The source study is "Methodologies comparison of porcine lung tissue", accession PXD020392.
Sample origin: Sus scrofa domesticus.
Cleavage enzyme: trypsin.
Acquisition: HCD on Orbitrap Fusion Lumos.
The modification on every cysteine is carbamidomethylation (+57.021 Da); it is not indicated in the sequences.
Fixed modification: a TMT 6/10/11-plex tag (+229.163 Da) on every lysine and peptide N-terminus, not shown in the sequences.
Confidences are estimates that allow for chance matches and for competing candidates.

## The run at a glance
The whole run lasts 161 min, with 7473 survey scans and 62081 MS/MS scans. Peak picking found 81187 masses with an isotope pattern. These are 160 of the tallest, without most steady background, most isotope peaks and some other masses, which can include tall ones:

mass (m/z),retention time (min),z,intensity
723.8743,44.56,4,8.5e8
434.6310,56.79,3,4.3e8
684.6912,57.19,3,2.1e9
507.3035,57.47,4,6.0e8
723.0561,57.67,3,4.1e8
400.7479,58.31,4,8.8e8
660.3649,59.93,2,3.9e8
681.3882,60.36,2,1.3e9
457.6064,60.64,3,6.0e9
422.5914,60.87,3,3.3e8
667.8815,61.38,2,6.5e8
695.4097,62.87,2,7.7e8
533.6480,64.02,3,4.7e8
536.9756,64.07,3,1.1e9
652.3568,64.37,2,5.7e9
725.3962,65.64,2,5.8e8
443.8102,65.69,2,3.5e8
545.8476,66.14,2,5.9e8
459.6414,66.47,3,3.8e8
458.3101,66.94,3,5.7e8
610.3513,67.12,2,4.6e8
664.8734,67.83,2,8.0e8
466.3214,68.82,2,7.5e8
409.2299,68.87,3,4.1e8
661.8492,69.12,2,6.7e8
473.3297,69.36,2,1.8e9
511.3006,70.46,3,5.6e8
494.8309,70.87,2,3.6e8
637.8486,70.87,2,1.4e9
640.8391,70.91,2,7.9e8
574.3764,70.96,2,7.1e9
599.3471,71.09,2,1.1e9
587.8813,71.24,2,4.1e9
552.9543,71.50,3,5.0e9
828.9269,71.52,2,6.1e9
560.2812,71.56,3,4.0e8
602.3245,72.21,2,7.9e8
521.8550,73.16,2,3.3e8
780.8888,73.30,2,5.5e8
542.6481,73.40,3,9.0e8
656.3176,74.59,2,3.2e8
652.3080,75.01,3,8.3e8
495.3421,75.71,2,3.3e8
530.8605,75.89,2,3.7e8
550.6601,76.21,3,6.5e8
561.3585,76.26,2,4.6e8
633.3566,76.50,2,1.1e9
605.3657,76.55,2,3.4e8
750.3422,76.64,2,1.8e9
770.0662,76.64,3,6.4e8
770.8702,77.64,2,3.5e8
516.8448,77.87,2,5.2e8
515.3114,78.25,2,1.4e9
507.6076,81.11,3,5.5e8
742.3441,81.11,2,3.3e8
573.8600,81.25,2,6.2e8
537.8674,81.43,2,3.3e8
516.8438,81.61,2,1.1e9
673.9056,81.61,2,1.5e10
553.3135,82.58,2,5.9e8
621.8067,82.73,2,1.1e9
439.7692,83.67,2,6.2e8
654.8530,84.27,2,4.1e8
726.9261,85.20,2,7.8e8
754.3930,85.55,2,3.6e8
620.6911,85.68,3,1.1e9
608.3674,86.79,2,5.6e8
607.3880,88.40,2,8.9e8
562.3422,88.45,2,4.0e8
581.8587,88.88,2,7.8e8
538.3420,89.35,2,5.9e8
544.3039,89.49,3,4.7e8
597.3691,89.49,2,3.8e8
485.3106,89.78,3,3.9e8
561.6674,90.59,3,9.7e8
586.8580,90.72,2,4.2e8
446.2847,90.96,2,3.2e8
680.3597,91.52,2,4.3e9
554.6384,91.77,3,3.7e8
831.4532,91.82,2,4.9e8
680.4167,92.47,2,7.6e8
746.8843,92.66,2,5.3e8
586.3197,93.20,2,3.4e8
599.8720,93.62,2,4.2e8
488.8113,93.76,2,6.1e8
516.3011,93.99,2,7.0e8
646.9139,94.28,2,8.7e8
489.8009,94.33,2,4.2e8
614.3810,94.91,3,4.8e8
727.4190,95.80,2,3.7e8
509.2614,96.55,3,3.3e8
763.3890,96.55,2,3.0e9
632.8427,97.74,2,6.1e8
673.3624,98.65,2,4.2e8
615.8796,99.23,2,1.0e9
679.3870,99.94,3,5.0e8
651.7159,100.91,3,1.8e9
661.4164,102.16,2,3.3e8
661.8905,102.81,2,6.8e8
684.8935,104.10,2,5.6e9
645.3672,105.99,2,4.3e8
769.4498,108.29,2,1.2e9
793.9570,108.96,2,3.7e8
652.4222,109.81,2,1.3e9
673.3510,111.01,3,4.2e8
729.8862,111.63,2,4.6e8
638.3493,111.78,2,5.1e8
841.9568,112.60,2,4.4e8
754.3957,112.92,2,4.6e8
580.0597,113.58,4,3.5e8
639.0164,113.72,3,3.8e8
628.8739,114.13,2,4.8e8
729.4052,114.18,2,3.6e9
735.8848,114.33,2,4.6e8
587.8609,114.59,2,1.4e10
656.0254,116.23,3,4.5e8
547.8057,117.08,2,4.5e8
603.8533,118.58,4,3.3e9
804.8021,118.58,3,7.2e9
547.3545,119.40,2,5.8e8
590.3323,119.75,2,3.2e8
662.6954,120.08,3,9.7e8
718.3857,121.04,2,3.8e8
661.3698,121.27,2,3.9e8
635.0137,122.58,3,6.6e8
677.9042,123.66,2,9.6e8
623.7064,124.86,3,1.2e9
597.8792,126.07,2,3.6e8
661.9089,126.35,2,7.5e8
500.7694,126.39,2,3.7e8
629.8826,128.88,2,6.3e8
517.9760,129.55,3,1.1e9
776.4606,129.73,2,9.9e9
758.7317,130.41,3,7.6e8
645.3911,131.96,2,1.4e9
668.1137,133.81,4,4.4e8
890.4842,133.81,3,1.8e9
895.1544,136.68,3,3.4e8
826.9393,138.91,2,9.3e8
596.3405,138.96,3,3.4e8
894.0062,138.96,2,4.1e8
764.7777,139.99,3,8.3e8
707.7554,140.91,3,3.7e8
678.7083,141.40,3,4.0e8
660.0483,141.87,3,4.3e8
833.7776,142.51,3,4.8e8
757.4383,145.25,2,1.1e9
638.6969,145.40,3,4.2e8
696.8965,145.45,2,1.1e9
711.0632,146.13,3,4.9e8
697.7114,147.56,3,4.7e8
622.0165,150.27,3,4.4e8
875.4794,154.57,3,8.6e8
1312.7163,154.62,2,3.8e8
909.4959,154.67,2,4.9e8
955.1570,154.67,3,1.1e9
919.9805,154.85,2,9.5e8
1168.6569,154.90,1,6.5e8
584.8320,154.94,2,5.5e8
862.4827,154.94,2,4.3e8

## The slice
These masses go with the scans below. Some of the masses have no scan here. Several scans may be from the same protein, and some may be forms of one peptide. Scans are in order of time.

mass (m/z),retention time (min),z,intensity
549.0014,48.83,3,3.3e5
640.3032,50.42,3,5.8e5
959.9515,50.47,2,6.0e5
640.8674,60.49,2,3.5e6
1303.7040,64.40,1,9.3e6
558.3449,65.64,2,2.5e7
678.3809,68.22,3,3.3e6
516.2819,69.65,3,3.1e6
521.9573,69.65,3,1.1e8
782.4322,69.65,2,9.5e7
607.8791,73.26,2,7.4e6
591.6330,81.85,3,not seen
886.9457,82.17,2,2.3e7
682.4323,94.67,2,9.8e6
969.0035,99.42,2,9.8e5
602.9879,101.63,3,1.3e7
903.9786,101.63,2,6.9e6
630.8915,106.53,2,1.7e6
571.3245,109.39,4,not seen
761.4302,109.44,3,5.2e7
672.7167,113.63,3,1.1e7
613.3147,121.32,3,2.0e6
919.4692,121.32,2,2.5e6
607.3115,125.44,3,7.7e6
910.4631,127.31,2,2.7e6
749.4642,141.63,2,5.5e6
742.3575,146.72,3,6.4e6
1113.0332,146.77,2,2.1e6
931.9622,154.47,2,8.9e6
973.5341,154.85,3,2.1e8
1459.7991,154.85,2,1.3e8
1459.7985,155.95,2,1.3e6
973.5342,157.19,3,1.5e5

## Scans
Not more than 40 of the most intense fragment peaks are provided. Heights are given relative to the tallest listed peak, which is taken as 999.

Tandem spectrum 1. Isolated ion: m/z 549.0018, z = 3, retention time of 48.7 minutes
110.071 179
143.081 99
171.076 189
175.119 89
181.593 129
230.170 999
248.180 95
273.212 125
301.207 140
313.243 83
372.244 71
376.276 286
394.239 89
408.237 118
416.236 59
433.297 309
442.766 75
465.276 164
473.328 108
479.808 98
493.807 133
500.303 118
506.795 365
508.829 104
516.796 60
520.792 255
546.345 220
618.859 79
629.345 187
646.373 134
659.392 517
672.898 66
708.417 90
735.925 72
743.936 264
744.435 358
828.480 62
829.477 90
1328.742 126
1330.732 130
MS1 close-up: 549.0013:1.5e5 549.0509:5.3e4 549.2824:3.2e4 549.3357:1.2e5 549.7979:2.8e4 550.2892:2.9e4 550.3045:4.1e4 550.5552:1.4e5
Rank 1: AAQEKPEGK
Certainty: 0.99
What each peak is:
376.276	y1+
433.297	y2+
659.392	y4+
508.829	y5++
672.898	y8++
301.207	b1+
372.244	b2+
500.303	b3+
629.345	b4+
493.807	b5++
273.212	a1+
230.170	tag ion

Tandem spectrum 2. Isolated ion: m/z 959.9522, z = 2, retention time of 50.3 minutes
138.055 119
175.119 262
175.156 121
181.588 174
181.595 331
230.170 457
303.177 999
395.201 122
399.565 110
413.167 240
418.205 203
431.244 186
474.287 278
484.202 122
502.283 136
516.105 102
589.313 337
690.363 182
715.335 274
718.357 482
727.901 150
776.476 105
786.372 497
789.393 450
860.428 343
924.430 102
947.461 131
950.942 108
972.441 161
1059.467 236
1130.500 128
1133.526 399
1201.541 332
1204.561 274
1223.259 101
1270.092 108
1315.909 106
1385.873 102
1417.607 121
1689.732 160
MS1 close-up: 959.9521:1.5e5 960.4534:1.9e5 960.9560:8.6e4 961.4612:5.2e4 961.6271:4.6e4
Rank 1: SGGASEAASGEAPAEDAGR
Certainty: 0.99
What each peak is:
175.119	y1+
303.177	y3+
418.205	y4+
715.335	y7+
786.372	y8+
972.441	y10+
1059.467	y11+
1130.500	y12+
1201.541	y13+
1417.607	y15+
431.244	b3+
502.283	b4+
589.313	b5+
718.357	b6+
789.393	b7+
860.428	b8+
947.461	b9+
1133.526	b11+
1204.561	b12+
474.287	a4+
690.363	a6+
950.942	precursor-H2O++
413.167	int(PAED)
484.202	int(PAEDA)
230.170	tag ion

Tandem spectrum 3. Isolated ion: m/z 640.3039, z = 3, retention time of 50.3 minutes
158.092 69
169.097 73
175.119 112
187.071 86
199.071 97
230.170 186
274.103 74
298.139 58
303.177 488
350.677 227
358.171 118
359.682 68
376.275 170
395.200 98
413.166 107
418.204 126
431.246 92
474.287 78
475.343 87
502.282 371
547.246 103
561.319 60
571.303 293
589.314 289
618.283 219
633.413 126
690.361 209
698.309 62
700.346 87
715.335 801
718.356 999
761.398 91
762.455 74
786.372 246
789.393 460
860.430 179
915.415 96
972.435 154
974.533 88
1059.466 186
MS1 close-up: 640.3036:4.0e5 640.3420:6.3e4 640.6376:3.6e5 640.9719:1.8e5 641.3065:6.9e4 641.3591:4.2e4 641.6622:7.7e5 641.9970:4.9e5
The same neutral mass as scan 2, in a different charge state and at about the same time. The peaks in common include that scan's b8+, y1+, y3+, y4+, y7+, y8+, y10+ and y11+.
Rank 1: SGGASEAASGEAPAEDAGR
Certainty: 0.99
What each peak is:
175.119	y1+
303.177	y3+
418.204	y4+
547.246	y5+
618.283	y6+
715.335	y7+
358.171	y7++
786.372	y8+
915.415	y9+
972.435	y10+
1059.466	y11+
431.246	b3+
502.282	b4+
589.314	b5+
718.356	b6+
789.393	b7+
860.430	b8+
158.092	y1-NH3+
698.309	y7-NH3+
571.303	b5-H2O+
700.346	b6-H2O+
474.287	a4+
561.319	a5+
690.361	a6+
761.398	a7+
169.097	int(AP)
187.071	int(GE)
274.103	int(SGE)
298.139	int(EAP)
413.166	int(PAED)
230.170	tag ion

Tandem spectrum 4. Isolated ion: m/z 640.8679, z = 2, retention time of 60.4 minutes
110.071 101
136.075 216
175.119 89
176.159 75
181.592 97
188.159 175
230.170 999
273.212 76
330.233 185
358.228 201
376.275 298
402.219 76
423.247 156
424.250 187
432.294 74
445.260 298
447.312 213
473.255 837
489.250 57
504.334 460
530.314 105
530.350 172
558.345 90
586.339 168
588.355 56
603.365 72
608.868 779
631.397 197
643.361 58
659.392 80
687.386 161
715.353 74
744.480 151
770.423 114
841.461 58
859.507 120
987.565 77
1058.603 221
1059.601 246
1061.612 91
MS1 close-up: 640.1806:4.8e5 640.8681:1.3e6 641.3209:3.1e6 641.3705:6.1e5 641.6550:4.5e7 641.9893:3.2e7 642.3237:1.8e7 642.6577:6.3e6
Rank 1: QDITM[Oxidation]AK
Certainty: 0.99
What each peak is:
376.275	y1+
447.312	y2+
358.228	b1+
473.255	b2+
586.339	b3+
687.386	b4+
530.350	y3-CH4SO+
631.397	y4-CH4SO+
744.480	y5-CH4SO+
859.507	y6-CH4SO+
770.423	b5-CH4SO+
841.461	b6-CH4SO+
330.233	a1+
445.260	a2+
558.345	a3+
659.392	a4+
608.868	precursor-CH4SO++
230.170	tag ion

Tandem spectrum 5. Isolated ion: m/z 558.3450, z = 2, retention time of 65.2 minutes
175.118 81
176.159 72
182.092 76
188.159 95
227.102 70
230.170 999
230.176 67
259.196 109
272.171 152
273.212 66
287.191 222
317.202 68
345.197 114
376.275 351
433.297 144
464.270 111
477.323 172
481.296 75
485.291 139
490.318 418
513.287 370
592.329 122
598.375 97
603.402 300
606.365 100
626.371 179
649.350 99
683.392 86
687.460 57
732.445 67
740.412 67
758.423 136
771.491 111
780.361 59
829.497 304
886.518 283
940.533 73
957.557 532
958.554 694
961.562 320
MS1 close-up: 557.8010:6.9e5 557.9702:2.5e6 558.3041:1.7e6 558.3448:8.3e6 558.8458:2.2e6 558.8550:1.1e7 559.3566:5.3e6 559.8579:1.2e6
Rank 1: GPELGGK
Certainty: 0.99
What each peak is:
376.275	y1+
433.297	y2+
490.318	y3+
603.402	y4+
732.445	y5+
829.497	y6+
287.191	b1+
513.287	b3+
626.371	b4+
683.392	b5+
740.412	b6+
259.196	a1+
485.291	a3+
598.375	a4+
230.170	tag ion

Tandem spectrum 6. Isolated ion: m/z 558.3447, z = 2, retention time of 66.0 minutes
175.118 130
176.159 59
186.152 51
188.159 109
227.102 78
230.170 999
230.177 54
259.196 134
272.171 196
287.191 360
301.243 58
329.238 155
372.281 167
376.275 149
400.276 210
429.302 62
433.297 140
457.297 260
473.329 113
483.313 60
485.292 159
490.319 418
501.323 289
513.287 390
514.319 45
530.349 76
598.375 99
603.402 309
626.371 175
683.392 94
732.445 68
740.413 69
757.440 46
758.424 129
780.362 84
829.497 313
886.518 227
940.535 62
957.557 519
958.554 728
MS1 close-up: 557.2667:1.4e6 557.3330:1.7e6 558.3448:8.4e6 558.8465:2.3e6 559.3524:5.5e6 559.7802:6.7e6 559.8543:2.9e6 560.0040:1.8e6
Same precursor as scan 5. Recurring here: scan 5's b5+, b6+, y1+, y2+, y3+, y4+, y5+ and y6+.
Rank 1: GPELGGK
Certainty: 0.99
What each peak is:
376.275	y1+
433.297	y2+
490.319	y3+
603.402	y4+
732.445	y5+
829.497	y6+
287.191	b1+
513.287	b3+
626.371	b4+
683.392	b5+
740.413	b6+
259.196	a1+
485.292	a3+
598.375	a4+
230.170	tag ion

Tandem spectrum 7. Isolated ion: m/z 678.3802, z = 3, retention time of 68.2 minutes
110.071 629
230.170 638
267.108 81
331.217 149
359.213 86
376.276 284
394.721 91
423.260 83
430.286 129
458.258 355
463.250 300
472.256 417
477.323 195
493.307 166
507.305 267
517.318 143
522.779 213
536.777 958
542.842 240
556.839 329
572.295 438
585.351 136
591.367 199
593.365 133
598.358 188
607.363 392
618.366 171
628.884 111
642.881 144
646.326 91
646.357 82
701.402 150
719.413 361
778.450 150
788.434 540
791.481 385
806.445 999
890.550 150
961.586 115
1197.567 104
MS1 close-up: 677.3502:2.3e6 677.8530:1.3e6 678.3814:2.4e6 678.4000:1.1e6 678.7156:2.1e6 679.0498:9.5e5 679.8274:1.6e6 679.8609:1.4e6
Rank 1: TVSTTSHEAVLSNTK
Certainty: 0.99
What each peak is:
376.276	y1+
477.323	y2+
591.367	y3+
791.481	y5+
890.550	y6+
961.586	y7+
331.217	b1+
430.286	b2+
517.318	b3+
618.366	b4+
719.413	b5+
806.445	b6+
472.256	b7++
536.777	b8++
572.295	b9++
701.402	b5-H2O+
788.434	b6-H2O+
463.250	b7-H2O++
778.450	a6+
267.108	int(HE)
110.071	imm. H
230.170	tag ion

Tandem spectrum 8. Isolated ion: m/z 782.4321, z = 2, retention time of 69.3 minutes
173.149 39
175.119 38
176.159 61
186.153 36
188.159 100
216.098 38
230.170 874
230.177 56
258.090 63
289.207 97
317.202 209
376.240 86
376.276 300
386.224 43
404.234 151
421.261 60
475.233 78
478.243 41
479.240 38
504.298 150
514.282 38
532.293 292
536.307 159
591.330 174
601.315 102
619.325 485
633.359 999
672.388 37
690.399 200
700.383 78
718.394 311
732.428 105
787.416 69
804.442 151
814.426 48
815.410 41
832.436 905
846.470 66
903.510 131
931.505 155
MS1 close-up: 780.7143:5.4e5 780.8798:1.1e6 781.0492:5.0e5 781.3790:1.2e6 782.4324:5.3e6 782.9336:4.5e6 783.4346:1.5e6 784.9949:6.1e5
Rank 1: SSQSVNVPCK
Certainty: 0.99
What each peak is:
376.276	y1+
536.307	y2+
633.359	y3+
732.428	y4+
846.470	y5+
317.202	b1+
404.234	b2+
532.293	b3+
619.325	b4+
718.394	b5+
832.436	b6+
931.505	b7+
386.224	b2-H2O+
514.282	b3-H2O+
601.315	b4-H2O+
700.383	b5-H2O+
814.426	b6-H2O+
815.410	b6-NH3+
289.207	a1+
376.240	a2+
504.298	a3+
591.330	a4+
690.399	a5+
804.442	a6+
903.510	a7+
216.098	int(SQ)
258.090	int(PC)
230.170	tag ion

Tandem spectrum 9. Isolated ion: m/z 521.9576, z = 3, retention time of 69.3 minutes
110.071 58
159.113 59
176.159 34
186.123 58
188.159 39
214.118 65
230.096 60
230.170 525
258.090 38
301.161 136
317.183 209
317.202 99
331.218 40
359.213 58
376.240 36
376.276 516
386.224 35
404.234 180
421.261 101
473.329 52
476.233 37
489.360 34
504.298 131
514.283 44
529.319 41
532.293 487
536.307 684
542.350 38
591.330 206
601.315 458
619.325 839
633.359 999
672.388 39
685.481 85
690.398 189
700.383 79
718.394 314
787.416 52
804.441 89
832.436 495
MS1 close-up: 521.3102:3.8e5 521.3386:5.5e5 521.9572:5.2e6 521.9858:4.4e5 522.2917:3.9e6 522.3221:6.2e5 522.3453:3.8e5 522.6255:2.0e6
Same neutral mass as scan 8, at another charge and at about the same time. Shared peaks include scan 8's b2+, b3+, b4+, b5+, b6+, y1+, y2+ and y3+.
Rank 1: SSQSVNVPCK
Certainty: 0.99
What each peak is:
376.276	y1+
536.307	y2+
633.359	y3+
317.183	y3++
317.202	b1+
404.234	b2+
532.293	b3+
619.325	b4+
718.394	b5+
832.436	b6+
386.224	b2-H2O+
514.283	b3-H2O+
601.315	b4-H2O+
700.383	b5-H2O+
376.240	a2+
504.298	a3+
591.330	a4+
690.398	a5+
804.441	a6+
186.123	int(VN-CO)
214.118	int(VN)
230.096	int(PC-CO)
258.090	int(PC)
230.170	tag ion

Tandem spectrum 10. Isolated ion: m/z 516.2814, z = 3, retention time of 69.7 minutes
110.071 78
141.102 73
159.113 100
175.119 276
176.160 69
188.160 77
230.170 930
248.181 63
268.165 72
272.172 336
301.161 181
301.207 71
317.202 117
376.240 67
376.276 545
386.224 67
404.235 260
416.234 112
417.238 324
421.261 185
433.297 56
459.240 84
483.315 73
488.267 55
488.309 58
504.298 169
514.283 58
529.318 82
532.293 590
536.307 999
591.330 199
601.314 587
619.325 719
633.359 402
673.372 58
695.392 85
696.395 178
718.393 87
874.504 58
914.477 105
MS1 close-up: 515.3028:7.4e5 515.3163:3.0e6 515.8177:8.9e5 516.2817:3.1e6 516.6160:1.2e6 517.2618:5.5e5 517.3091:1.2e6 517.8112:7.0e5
Compared with scan 8, the neutral mass is about 17.03 Da lighter. The peaks in common include that scan's b1+, b2+, b3+, b4+, b5+, y1+, y2+ and y3+. Moved by the same mass: scan 8's b7+ to 914.477.
Rank 1: SSQSVN[Ammonia-loss]VPCK
Certainty: 0.75
What each peak is:
376.276	y1+
536.307	y2+
633.359	y3+
317.202	b1+
404.235	b2+
532.293	b3+
619.325	b4+
718.393	b5+
914.477	b7+
386.224	b2-H2O+
514.283	b3-H2O+
601.314	b4-H2O+
376.240	a2+
504.298	a3+
591.330	a4+
230.170	tag ion

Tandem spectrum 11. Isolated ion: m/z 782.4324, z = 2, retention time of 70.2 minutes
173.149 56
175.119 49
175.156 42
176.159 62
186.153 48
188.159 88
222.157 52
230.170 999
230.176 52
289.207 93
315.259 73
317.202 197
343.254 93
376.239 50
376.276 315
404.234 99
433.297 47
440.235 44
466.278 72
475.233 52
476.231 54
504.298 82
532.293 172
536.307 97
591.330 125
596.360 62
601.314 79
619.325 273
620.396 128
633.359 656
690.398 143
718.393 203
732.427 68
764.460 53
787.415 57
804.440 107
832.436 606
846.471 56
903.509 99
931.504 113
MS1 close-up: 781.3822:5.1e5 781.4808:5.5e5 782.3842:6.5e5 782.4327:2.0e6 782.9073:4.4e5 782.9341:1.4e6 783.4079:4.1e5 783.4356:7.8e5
The same precursor as scan 8. The peaks in common include scan 8's b5+, b6+, b7+, y1+, y2+, y3+, y4+ and y5+.
Rank 1: SSQSVNVPCK
Certainty: 0.99
What each peak is:
376.276	y1+
536.307	y2+
633.359	y3+
732.427	y4+
846.471	y5+
317.202	b1+
404.234	b2+
532.293	b3+
619.325	b4+
718.393	b5+
832.436	b6+
931.504	b7+
601.314	b4-H2O+
289.207	a1+
376.239	a2+
504.298	a3+
591.330	a4+
690.398	a5+
804.440	a6+
903.509	a7+
230.170	tag ion

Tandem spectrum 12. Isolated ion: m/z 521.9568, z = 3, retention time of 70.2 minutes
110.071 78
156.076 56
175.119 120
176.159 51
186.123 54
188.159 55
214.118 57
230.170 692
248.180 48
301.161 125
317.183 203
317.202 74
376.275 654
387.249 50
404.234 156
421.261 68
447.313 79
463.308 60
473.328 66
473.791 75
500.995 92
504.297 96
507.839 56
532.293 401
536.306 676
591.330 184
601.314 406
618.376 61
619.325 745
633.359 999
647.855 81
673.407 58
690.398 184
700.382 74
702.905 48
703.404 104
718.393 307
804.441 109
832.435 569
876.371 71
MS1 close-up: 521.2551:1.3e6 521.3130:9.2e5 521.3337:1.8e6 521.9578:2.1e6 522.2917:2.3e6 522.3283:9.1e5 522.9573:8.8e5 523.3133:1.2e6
Same neutral mass as scan 8, at another charge. Shared peaks include scan 8's b2+, b3+, b4+, b5+, b6+, y1+, y2+ and y3+.
Rank 1: SSQSVNVPCK
Certainty: 0.99
What each peak is:
376.275	y1+
536.306	y2+
633.359	y3+
317.183	y3++
317.202	b1+
404.234	b2+
532.293	b3+
619.325	b4+
718.393	b5+
832.435	b6+
601.314	b4-H2O+
700.382	b5-H2O+
504.297	a3+
591.330	a4+
690.398	a5+
804.441	a6+
186.123	int(VN-CO)
214.118	int(VN)
230.170	tag ion

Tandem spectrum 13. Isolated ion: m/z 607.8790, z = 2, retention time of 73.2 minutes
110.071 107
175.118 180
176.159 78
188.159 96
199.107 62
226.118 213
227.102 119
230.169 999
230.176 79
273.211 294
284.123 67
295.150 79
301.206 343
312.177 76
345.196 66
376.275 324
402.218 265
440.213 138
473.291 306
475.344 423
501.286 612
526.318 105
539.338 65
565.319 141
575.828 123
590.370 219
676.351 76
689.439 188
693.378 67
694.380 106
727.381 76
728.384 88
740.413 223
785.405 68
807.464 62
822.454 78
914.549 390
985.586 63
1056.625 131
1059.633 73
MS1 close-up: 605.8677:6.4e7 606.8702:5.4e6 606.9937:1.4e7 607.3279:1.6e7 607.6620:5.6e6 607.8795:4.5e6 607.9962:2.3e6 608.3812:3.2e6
Rank 1: APQVDVK
Certainty: 0.99
What each peak is:
376.275	y1+
475.344	y2+
590.370	y3+
689.439	y4+
914.549	y6+
301.206	b1+
526.318	b3+
740.413	b5+
822.454	b6-NH3+
273.211	a1+
440.213	int(PQVD)
230.169	tag ion
Probable co-eluting peptide: DGVPEGTQLQGPVHR, charge 3, m/z 606.99; its peaks: y1+ 175.118, y2+ 312.177, b2+ 402.218, b3+ 501.286, y5+ 565.319, y6+ 693.378, b5+ 727.381

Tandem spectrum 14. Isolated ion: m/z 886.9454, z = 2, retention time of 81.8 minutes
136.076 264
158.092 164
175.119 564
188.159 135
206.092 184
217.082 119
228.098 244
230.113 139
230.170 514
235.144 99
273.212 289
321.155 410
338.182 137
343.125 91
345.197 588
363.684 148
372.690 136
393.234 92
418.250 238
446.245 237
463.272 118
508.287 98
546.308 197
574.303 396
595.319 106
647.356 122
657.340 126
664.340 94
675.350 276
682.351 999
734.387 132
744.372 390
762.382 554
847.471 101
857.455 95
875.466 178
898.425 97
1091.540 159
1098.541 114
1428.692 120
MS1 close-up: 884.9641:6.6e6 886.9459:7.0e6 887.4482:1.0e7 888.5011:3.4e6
Rank 1: DTQTSITDSSAVYR
Certainty: 0.99
What each peak is:
175.119	y1+
338.182	y2+
508.287	y4+
595.319	y5+
682.351	y6+
898.425	y8+
1098.541	y10+
1428.692	y13+
345.197	b1+
446.245	b2+
574.303	b3+
675.350	b4+
762.382	b5+
875.466	b6+
1091.540	b8+
158.092	y1-NH3+
321.155	y2-NH3+
657.340	b4-H2O+
744.372	b5-H2O+
857.455	b6-H2O+
418.250	a2+
546.308	a3+
647.356	a4+
734.387	a5+
847.471	a6+
217.082	int(TD)
230.113	int(TQ)
136.076	imm. Y
230.170	tag ion

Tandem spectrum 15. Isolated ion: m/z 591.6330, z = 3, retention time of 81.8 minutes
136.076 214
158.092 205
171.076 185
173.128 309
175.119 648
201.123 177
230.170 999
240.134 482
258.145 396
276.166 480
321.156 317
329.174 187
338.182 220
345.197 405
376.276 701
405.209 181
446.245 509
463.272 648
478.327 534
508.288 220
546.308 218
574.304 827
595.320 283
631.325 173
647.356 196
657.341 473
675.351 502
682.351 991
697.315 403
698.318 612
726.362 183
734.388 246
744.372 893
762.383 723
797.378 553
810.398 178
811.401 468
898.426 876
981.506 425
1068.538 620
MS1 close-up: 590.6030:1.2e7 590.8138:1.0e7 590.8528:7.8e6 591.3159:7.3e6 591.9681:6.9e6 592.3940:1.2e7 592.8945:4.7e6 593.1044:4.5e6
The same neutral mass as scan 14, in a different charge state and at about the same time. The peaks in common include scan 14's b4+, b5+, y1+, y2+, y4+, y5+, y6+ and y8+.
Rank 1: DTQTSITDSSAVYR
Certainty: 0.99
What each peak is:
175.119	y1+
338.182	y2+
508.288	y4+
595.320	y5+
682.351	y6+
797.378	y7+
898.426	y8+
345.197	b1+
446.245	b2+
574.304	b3+
675.351	b4+
762.383	b5+
158.092	y1-NH3+
321.156	y2-NH3+
657.341	b4-H2O+
744.372	b5-H2O+
546.308	a3+
647.356	a4+
734.388	a5+
173.128	int(SI-CO)
201.123	int(SI)
240.134	int(SAV-H2O)
258.145	int(SAV)
136.076	imm. Y
230.170	tag ion

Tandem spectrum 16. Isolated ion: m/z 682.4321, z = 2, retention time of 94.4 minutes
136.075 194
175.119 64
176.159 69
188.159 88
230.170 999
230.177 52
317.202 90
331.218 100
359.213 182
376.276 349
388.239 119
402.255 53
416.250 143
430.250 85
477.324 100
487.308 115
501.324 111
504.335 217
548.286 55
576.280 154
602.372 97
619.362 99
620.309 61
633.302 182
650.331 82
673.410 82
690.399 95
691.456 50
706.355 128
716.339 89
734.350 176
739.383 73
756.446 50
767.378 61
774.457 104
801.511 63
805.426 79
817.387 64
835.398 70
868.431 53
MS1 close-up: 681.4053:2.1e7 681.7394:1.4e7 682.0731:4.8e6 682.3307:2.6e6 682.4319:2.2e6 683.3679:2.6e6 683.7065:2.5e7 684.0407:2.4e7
Rank 1: SALTATITK
Certainty: 0.99
What each peak is:
376.276	y1+
477.324	y2+
691.456	y4+
317.202	b1+
388.239	b2+
501.324	b3+
602.372	b4+
673.410	b5+
774.457	b6+
756.446	b6-H2O+
230.170	tag ion

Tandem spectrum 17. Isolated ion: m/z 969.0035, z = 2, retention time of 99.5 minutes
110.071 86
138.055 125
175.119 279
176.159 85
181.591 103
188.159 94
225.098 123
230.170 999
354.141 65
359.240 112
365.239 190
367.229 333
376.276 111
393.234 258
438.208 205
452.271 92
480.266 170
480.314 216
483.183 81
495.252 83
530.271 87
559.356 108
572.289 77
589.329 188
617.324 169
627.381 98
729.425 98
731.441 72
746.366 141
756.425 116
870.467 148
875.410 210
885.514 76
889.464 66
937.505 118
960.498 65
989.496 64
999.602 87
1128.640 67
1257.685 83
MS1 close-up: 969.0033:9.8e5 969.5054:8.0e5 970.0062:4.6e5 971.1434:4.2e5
Rank 1: YSHEEIAM[Oxidation]ATVTALR
Certainty: 0.99
What each peak is:
175.119	y1+
359.240	y3+
559.356	y5+
731.441	y7+
393.234	b1+
480.266	b2+
617.324	b3+
746.366	b4+
875.410	b5+
530.271	b7++
885.514	y9-CH4SO+
365.239	a1+
452.271	a2+
589.329	a3+
960.498	precursor-NH3++
354.141	int(SHE)
483.183	int(SHEE)
110.071	imm. H
230.170	tag ion

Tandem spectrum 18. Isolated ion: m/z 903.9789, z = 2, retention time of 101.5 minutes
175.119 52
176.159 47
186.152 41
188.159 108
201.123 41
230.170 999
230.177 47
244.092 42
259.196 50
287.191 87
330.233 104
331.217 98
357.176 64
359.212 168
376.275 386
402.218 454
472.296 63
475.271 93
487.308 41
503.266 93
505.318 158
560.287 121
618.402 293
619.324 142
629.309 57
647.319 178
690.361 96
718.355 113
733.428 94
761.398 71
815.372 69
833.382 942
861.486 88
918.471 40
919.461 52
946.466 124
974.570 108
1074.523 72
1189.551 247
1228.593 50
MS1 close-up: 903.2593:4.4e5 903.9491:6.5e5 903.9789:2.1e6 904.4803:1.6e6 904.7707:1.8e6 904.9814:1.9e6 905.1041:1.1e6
Rank 1: GDTGSADIQDLEK
Certainty: 0.99
What each peak is:
376.275	y1+
505.318	y2+
618.402	y3+
733.428	y4+
861.486	y5+
974.570	y6+
287.191	b1+
402.218	b2+
503.266	b3+
560.287	b4+
647.319	b5+
718.355	b6+
833.382	b7+
946.466	b8+
1074.523	b9+
1189.551	b10+
487.308	y2-H2O+
629.309	b5-H2O+
815.372	b7-H2O+
259.196	a1+
475.271	a3+
619.324	a5+
690.361	a6+
918.471	a8+
244.092	int(QD)
357.176	int(DIQ)
230.170	tag ion

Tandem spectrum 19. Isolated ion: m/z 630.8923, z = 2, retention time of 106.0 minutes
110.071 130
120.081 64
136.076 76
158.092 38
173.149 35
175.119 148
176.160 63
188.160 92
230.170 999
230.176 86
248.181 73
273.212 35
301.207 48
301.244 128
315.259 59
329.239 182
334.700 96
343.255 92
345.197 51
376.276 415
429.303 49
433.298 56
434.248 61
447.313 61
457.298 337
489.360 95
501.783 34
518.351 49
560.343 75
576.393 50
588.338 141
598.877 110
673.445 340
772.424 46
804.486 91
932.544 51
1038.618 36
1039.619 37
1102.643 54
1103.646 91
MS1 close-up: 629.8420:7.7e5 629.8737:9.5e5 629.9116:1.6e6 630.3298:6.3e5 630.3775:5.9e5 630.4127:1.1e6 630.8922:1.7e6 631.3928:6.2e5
Rank 1: VQMPSIK
Certainty: 0.99
What each peak is:
376.276	y1+
489.360	y2+
576.393	y3+
673.445	y4+
804.486	y5+
932.544	y6+
329.239	b1+
457.298	b2+
588.338	b3+
772.424	b5+
301.244	a1+
429.303	a2+
560.343	a3+
230.170	tag ion

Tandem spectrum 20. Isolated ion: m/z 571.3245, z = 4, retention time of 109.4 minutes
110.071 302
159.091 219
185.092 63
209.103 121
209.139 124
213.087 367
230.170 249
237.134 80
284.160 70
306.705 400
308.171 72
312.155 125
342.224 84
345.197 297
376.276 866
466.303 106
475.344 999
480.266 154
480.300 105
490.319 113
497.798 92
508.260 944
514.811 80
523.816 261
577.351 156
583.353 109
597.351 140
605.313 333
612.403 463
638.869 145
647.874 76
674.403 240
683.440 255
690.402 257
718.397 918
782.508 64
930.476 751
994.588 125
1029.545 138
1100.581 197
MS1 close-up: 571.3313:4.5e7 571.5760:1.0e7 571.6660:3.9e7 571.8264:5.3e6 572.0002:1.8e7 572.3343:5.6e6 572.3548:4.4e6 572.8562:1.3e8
Rank 1: KSEGVSFTWQPSGGK
Certainty: 0.99
What each peak is:
376.276	y1+
490.319	y3+
577.351	y4+
674.403	y5+
480.300	b5++
523.816	b6++
597.351	b7++
647.874	b8++
514.811	b6-H2O++
638.869	b8-H2O++
159.091	imm. W
230.170	tag ion
Probable co-eluting peptide: DYPLPDVAHVK, charge 3, m/z 571.33; its peaks: y2+ 475.344, b2+ 508.260, b3+ 605.313, y3+ 612.403, y4+ 683.440, b4+ 718.397, y5+ 782.508, b6+ 930.476, y7+ 994.588, b7+ 1029.545, b8+ 1100.581

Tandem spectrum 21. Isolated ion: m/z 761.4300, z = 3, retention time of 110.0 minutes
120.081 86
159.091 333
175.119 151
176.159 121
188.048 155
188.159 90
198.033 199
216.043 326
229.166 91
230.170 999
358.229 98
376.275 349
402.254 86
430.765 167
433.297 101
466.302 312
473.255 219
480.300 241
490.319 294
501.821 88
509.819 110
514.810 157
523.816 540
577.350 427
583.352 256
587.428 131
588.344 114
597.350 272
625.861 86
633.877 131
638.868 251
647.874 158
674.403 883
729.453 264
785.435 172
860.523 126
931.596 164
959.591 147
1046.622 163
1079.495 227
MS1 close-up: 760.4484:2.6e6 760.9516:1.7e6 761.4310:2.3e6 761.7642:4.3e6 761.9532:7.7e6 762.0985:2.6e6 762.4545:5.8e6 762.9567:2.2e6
The same neutral mass as scan 20, at another charge. The peaks in common include that scan's b5++, b6++, b7++, b8++, y1+, y3+, y4+ and y5+.
Rank 1: KSEGVSFTWQPSGGK
Certainty: 0.99
What each peak is:
376.275	y1+
433.297	y2+
490.319	y3+
577.350	y4+
674.403	y5+
587.428	b1+
402.254	b3++
860.523	b4+
430.765	b4++
959.591	b5+
480.300	b5++
1046.622	b6+
523.816	b6++
597.350	b7++
647.874	b8++
785.435	y6-NH3+
514.810	b6-H2O++
588.344	b7-H2O++
638.868	b8-H2O++
931.596	a5+
120.081	imm. F
159.091	imm. W
230.170	tag ion

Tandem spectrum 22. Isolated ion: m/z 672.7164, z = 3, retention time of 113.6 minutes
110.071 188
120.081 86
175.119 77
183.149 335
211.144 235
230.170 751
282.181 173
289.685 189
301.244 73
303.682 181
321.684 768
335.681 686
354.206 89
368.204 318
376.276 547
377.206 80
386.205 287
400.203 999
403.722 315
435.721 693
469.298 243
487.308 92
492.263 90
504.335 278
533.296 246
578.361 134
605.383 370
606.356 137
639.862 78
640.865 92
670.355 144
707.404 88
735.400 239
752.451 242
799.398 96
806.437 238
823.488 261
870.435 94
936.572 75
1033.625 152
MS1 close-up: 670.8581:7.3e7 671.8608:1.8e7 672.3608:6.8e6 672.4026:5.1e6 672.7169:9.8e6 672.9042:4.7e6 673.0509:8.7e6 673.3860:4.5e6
Rank 1: M[Oxidation]VGHEALPLAFTQK
Certainty: 0.99
What each peak is:
376.276	y1+
504.335	y2+
605.383	y3+
752.451	y4+
823.488	y5+
936.572	y6+
1033.625	y7+
377.206	b1+
533.296	b3+
670.355	b4+
335.681	b4++
799.398	b5+
400.203	b5++
870.435	b6+
435.721	b6++
492.263	b7++
487.308	y2-NH3+
469.298	b3-CH4SO+
606.356	b4-CH4SO+
735.400	b5-CH4SO+
806.437	b6-CH4SO+
183.149	int(LP-CO)
211.144	int(LP)
282.181	int(ALP)
110.071	imm. H
120.081	imm. F
230.170	tag ion

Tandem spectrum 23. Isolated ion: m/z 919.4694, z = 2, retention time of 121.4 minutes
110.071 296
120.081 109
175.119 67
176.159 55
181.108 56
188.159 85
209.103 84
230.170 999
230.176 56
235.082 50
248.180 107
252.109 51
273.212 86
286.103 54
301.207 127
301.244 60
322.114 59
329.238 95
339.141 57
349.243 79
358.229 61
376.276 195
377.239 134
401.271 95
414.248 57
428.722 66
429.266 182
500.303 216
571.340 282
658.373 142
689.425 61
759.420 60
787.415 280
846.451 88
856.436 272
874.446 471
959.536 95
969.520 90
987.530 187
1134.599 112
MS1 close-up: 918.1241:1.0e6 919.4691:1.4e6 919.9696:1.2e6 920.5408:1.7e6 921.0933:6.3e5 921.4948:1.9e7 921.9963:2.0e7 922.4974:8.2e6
Rank 1: AGAAASESLFISNHAY
Certainty: 0.99
What each peak is:
301.207	b1+
358.229	b2+
429.266	b3+
500.303	b4+
571.340	b5+
658.373	b6+
787.415	b7+
874.446	b8+
987.530	b9+
1134.599	b10+
856.436	b8-H2O+
969.520	b9-H2O+
273.212	a1+
401.271	a3+
759.420	a7+
846.451	a8+
959.536	a9+
181.108	int(HA-CO)
209.103	int(HA)
252.109	int(NH)
339.141	int(SNH)
110.071	imm. H
120.081	imm. F
230.170	tag ion

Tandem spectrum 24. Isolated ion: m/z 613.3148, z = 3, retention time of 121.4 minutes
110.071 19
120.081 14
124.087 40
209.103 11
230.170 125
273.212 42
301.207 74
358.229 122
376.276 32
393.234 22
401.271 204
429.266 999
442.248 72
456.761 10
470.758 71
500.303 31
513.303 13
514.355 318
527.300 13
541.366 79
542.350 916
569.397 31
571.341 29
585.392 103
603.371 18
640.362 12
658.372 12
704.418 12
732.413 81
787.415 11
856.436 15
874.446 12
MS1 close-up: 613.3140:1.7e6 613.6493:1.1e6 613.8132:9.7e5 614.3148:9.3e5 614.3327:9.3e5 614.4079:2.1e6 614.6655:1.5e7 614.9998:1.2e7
Same neutral mass as scan 23, in a different charge state and at about the same time. Shared peaks include that scan's b1+, b2+, b3+, b4+, b5+, b6+, b7+ and b8+.
Rank 1: AGAAASESLFISNHAY
Certainty: 0.99
What each peak is:
301.207	b1+
358.229	b2+
429.266	b3+
500.303	b4+
571.341	b5+
658.372	b6+
787.415	b7+
874.446	b8+
640.362	b6-H2O+
856.436	b8-H2O+
273.212	a1+
401.271	a3+
209.103	int(HA)
110.071	imm. H
120.081	imm. F
230.170	tag ion

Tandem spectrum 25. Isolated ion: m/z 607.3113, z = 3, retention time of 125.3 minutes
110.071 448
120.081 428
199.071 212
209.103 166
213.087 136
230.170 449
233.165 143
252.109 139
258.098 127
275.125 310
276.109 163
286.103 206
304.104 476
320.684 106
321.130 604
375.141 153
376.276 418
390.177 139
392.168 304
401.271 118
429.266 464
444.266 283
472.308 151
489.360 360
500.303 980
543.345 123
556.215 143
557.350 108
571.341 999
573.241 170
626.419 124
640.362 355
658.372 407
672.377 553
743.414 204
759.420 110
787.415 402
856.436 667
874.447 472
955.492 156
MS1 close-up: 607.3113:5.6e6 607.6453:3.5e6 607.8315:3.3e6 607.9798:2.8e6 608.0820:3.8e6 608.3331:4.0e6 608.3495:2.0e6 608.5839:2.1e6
Rank 1: none found

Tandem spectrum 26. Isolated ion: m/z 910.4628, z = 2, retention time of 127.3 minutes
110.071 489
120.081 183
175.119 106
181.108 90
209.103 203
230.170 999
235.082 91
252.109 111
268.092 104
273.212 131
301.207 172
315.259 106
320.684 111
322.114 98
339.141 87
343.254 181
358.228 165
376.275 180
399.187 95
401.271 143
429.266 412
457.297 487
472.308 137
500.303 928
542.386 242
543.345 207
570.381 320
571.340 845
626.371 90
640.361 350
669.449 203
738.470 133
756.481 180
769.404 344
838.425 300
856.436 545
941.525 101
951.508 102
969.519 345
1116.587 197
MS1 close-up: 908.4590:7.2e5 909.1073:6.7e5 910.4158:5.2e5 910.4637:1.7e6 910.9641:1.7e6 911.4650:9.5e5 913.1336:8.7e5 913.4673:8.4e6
Compared with scan 24, this peptide measures about 18.01 Da lighter. Shared peaks include scan 24's b1+, b2+, b3+, b4+ and b5+. Shifted by that mass: scan 24's b6+ to 640.361, b7+ to 769.404, b8+ to 856.436.
Rank 1: AGAAAS[Dehydrated]ESLFISNHAY
Certainty: 0.80
Alternatives: AGAAASES[Dehydrated]LFISNHAY (0.05)
What each peak is for the leading candidate:
301.207	b1+
358.228	b2+
429.266	b3+
500.303	b4+
571.340	b5+
640.361	b6+
769.404	b7+
856.436	b8+
969.519	b9+
1116.587	b10+
838.425	b8-H2O+
951.508	b9-H2O+
273.212	a1+
401.271	a3+
472.308	a4+
543.345	a5+
941.525	a9+
181.108	int(HA-CO)
209.103	int(HA)
252.109	int(NH)
339.141	int(SNH)
399.187	int(S[Dehydrated]ESL)
110.071	imm. H
120.081	imm. F
230.170	tag ion

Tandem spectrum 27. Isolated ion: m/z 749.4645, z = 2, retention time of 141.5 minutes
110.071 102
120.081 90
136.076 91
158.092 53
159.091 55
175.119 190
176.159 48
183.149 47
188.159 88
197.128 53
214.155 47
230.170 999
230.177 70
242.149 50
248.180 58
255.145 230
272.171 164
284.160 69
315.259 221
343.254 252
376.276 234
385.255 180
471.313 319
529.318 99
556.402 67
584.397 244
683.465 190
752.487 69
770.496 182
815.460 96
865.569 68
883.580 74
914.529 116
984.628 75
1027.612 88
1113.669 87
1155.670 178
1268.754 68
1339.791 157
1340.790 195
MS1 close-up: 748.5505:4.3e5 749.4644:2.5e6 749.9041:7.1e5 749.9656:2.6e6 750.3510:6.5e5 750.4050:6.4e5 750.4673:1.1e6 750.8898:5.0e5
Rank 1: IQIVSLTELPR
Certainty: 0.99
What each peak is:
175.119	y1+
272.171	y2+
385.255	y3+
815.460	y7+
914.529	y8+
1027.612	y9+
1155.670	y10+
343.254	b1+
471.313	b2+
584.397	b3+
683.465	b4+
770.496	b5+
883.580	b6+
984.628	b7+
1113.669	b8+
158.092	y1-NH3+
255.145	y2-NH3+
752.487	b5-H2O+
865.569	b6-H2O+
315.259	a1+
556.402	a3+
214.155	int(QI-CO)
242.149	int(QI)
230.170	tag ion

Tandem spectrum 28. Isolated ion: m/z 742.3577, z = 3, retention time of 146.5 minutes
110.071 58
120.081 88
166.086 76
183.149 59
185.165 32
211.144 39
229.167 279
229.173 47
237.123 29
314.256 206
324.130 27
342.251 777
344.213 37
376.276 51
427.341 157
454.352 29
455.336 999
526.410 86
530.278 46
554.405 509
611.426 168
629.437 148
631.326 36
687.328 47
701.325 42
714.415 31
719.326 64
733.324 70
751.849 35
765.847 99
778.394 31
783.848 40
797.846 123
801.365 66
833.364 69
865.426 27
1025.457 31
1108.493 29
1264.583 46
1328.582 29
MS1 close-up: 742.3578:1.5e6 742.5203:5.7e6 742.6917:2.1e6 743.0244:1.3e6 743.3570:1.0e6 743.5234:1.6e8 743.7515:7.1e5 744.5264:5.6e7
Rank 1: QGDTFSCM[Oxidation]VGHEALPLAF
Certainty: 0.90
What each peak is:
166.086	y1+
237.123	y2+
530.278	b3+
631.326	b4+
778.394	b5+
865.426	b6+
1025.457	b7+
1328.582	b10+
733.324	b11++
797.846	b12++
833.364	b13++
1108.493	b8-CH4SO+
1264.583	b10-CH4SO+
110.071	imm. H
120.081	imm. F

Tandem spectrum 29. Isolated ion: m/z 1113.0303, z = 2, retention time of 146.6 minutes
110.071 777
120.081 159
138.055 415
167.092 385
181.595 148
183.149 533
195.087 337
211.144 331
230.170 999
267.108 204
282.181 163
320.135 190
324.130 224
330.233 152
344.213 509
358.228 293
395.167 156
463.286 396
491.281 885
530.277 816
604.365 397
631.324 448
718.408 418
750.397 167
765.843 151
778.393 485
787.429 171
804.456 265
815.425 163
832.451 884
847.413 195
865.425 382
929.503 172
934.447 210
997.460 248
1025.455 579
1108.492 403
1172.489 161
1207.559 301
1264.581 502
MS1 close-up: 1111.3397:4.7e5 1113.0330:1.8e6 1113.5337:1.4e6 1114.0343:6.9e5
Same neutral mass as scan 28, at another charge and at about the same time. The peaks in common include scan 28's b3+, b4+, b5+, b6+ and b7+.
Rank 1: QGDTFSCM[Oxidation]VGHEALPLAF
Certainty: 0.60
What each peak is:
358.228	b1+
530.277	b3+
631.324	b4+
778.393	b5+
865.425	b6+
1025.455	b7+
1172.489	b8+
847.413	b6-H2O+
1108.492	b8-CH4SO+
1207.559	b9-CH4SO+
1264.581	b10-CH4SO+
330.233	a1+
750.397	a5+
997.460	a7+
282.181	int(ALP)
324.130	int(GHE)
395.167	int(GHEA)
110.071	imm. H
120.081	imm. F
230.170	tag ion

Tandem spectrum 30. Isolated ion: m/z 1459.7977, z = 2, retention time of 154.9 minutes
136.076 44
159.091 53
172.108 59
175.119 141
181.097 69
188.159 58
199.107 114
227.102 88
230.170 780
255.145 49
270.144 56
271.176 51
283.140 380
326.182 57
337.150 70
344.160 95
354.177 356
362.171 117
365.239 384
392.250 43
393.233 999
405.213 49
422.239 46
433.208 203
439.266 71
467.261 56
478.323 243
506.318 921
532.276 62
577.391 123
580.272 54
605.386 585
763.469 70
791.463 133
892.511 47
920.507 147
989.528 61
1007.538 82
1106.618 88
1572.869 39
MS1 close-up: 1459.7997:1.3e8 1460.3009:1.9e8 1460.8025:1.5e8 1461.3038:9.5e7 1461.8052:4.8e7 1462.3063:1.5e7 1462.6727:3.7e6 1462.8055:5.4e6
Rank 1: YLVWESLPEPGQAIPTYAVTSVLR
Certainty: 0.90
What each peak is:
175.119	y1+
1106.618	y10+
1572.869	y15+
393.233	b1+
506.318	b2+
605.386	b3+
791.463	b4+
920.507	b5+
1007.538	b6+
271.176	y2-NH3+
989.528	b6-H2O+
365.239	a1+
478.323	a2+
577.391	a3+
763.469	a4+
892.511	a5+
181.097	int(PT-H2O)
199.107	int(PT)
227.102	int(PE)
283.140	int(PGQ)
344.160	int(PTY-H2O)
354.177	int(PGQA)
362.171	int(PTY)
433.208	int(PTYA)
467.261	int(PGQAI)
532.276	int(PTYAV)
580.272	int(PEPGQA)
136.076	imm. Y
159.091	imm. W
230.170	tag ion

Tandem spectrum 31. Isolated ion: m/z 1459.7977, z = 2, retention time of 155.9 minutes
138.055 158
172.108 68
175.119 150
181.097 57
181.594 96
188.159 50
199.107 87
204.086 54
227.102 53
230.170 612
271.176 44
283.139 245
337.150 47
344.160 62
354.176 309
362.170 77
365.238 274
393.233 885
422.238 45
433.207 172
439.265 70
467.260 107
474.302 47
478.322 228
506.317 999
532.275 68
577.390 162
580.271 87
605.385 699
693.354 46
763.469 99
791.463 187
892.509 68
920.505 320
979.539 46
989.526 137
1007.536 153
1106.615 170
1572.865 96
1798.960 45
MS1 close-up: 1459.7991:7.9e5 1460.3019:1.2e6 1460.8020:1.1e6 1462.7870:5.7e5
Same precursor as scan 30. Shared peaks include that scan's b2+, b3+, b4+, b5+, b6+, y1+, y10+ and y15+.
Rank 1: YLVWESLPEPGQAIPTYAVTSVLR
Certainty: 0.90
What each peak is:
175.119	y1+
474.302	y4+
1106.615	y10+
1572.865	y15+
1798.960	y17+
393.233	b1+
506.317	b2+
605.385	b3+
791.463	b4+
920.505	b5+
1007.536	b6+
271.176	y2-NH3+
989.526	b6-H2O+
365.238	a1+
478.322	a2+
577.390	a3+
763.469	a4+
892.509	a5+
979.539	a6+
181.097	int(PT-H2O)
199.107	int(PT)
227.102	int(PE)
283.139	int(PGQ)
344.160	int(PTY-H2O)
354.176	int(PGQA)
362.170	int(PTY)
433.207	int(PTYA)
467.260	int(PGQAI)
532.275	int(PTYAV)
580.271	int(PEPGQA)
230.170	tag ion

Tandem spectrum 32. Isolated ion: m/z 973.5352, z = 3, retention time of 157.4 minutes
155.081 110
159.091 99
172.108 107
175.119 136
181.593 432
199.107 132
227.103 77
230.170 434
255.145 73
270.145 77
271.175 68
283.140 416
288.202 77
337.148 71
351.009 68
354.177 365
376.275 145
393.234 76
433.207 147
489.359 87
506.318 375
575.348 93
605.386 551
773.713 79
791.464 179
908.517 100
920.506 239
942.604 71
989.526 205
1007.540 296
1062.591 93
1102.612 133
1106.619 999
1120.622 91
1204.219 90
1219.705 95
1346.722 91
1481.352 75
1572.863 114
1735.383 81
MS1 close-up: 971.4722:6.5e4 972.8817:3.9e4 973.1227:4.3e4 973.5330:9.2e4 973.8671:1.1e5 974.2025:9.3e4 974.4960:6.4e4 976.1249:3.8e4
Same neutral mass as scan 30, at another charge, but 3 min later. Recurring here: scan 30's b2+, b3+, b4+, b5+, b6+, y1+, y10+ and y15+.
Rank 1: YLVWESLPEPGQAIPTYAVTSVLR
Certainty: 0.99
What each peak is:
175.119	y1+
288.202	y2+
575.348	y5+
908.517	y8+
1106.619	y10+
1219.705	y11+
1572.863	y15+
393.234	b1+
506.318	b2+
605.386	b3+
791.464	b4+
920.506	b5+
1007.540	b6+
1120.622	b7+
1346.722	b9+
271.175	y2-NH3+
989.526	b6-H2O+
1102.612	b7-H2O+
155.081	int(PG)
199.107	int(PT)
227.103	int(PE)
283.140	int(PGQ)
354.177	int(PGQA)
433.207	int(PTYA)
159.091	imm. W
230.170	tag ion

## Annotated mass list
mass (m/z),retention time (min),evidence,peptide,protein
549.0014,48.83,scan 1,AAQEKPEGK,AHNAK2
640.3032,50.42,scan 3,SGGASEAASGEAPAEDAGR,AHNAK2
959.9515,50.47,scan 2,SGGASEAASGEAPAEDAGR,AHNAK2
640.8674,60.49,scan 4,QDITM[Oxidation]AK,Signal recognition particle receptor subunit beta (A0A8D1UFE7)
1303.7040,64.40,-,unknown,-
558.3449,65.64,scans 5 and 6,GPELGGK,AHNAK2
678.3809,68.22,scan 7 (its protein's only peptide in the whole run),TVSTTSHEAVLSNTK,NFATC1 (rests on one peptide)
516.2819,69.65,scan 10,SSQSVN[Ammonia-loss]VPCK (uncertain),"IgM (A0A480QMR6), if the peptide is right"
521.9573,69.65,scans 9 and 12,SSQSVNVPCK,IgM (A0A480QMR6)
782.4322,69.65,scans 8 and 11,SSQSVNVPCK,IgM (A0A480QMR6)
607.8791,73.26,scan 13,APQVDVK,AHNAK2
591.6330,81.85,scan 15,DTQTSITDSSAVYR,Signal recognition particle receptor subunit beta (A0A8D1UFE7)
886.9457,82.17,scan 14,DTQTSITDSSAVYR,Signal recognition particle receptor subunit beta (A0A8D1UFE7)
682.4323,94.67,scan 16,SALTATITK,IgM (A0A480QMR6)
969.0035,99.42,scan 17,YSHEEIAM[Oxidation]ATVTALR,ALDOA
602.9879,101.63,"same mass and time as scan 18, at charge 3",GDTGSADIQDLEK,Signal recognition particle receptor subunit beta (A0A8D1UFE7)
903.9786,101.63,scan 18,GDTGSADIQDLEK,Signal recognition particle receptor subunit beta (A0A8D1UFE7)
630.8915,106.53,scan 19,VQMPSIK,AHNAK2
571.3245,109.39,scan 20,KSEGVSFTWQPSGGK,IgM (A0A480QMR6)
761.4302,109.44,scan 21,KSEGVSFTWQPSGGK,IgM (A0A480QMR6)
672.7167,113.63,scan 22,M[Oxidation]VGHEALPLAFTQK,IgM (A0A480QMR6)
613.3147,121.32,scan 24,AGAAASESLFISNHAY,ALDOA
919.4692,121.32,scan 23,AGAAASESLFISNHAY,ALDOA
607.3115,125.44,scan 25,unknown,-
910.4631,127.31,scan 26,AGAAAS[Dehydrated]ESLFISNHAY (site uncertain),ALDOA
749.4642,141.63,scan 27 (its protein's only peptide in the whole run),IQIVSLTELPR,ALG1 (rests on one peptide)
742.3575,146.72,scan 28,QGDTFSCM[Oxidation]VGHEALPLAF,IgM (A0A480QMR6)
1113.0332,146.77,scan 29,QGDTFSCM[Oxidation]VGHEALPLAF (uncertain),"IgM (A0A480QMR6), if the peptide is right"
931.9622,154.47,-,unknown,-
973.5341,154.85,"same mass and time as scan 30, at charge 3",YLVWESLPEPGQAIPTYAVTSVLR,IgM (A0A480QMR6)
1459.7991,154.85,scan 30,YLVWESLPEPGQAIPTYAVTSVLR,IgM (A0A480QMR6)
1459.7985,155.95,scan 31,YLVWESLPEPGQAIPTYAVTSVLR,IgM (A0A480QMR6)
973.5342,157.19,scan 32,YLVWESLPEPGQAIPTYAVTSVLR,IgM (A0A480QMR6)

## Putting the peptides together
- Scans 1, 2, 3, 5, 6, 13 and 19: 5 peptides of AHNAK nucleoprotein 2 (AHNAK2, A0A286ZXM0). These scans cover residues 689-695, 722-728, 736-742, 2995-3013 and 3656-3664 of its 3819 residues.
- Scans 4, 14, 15 and 18: 3 peptides of Signal recognition particle receptor subunit beta (A0A8D1UFE7). These scans cover residues 163-176, 254-260 and 325-337 of its 343 residues.
- Scans 8, 9, 11, 12, 16, 20, 21, 22, 28, 30, 31 and 32: 6 peptides of IgM (A0A480QMR6). These scans cover residues 130-139, 181-195, 240-248, 304-327 and 335-355 of its 381 residues. Scans 10 and 29 may belong here too.
- Scans 17, 23, 24 and 26: 2 peptides of Fructose-bisphosphate aldolase (ALDOA, A0A8D1HN75). These scans cover residues 416-430 and 521-536 of its 536 residues.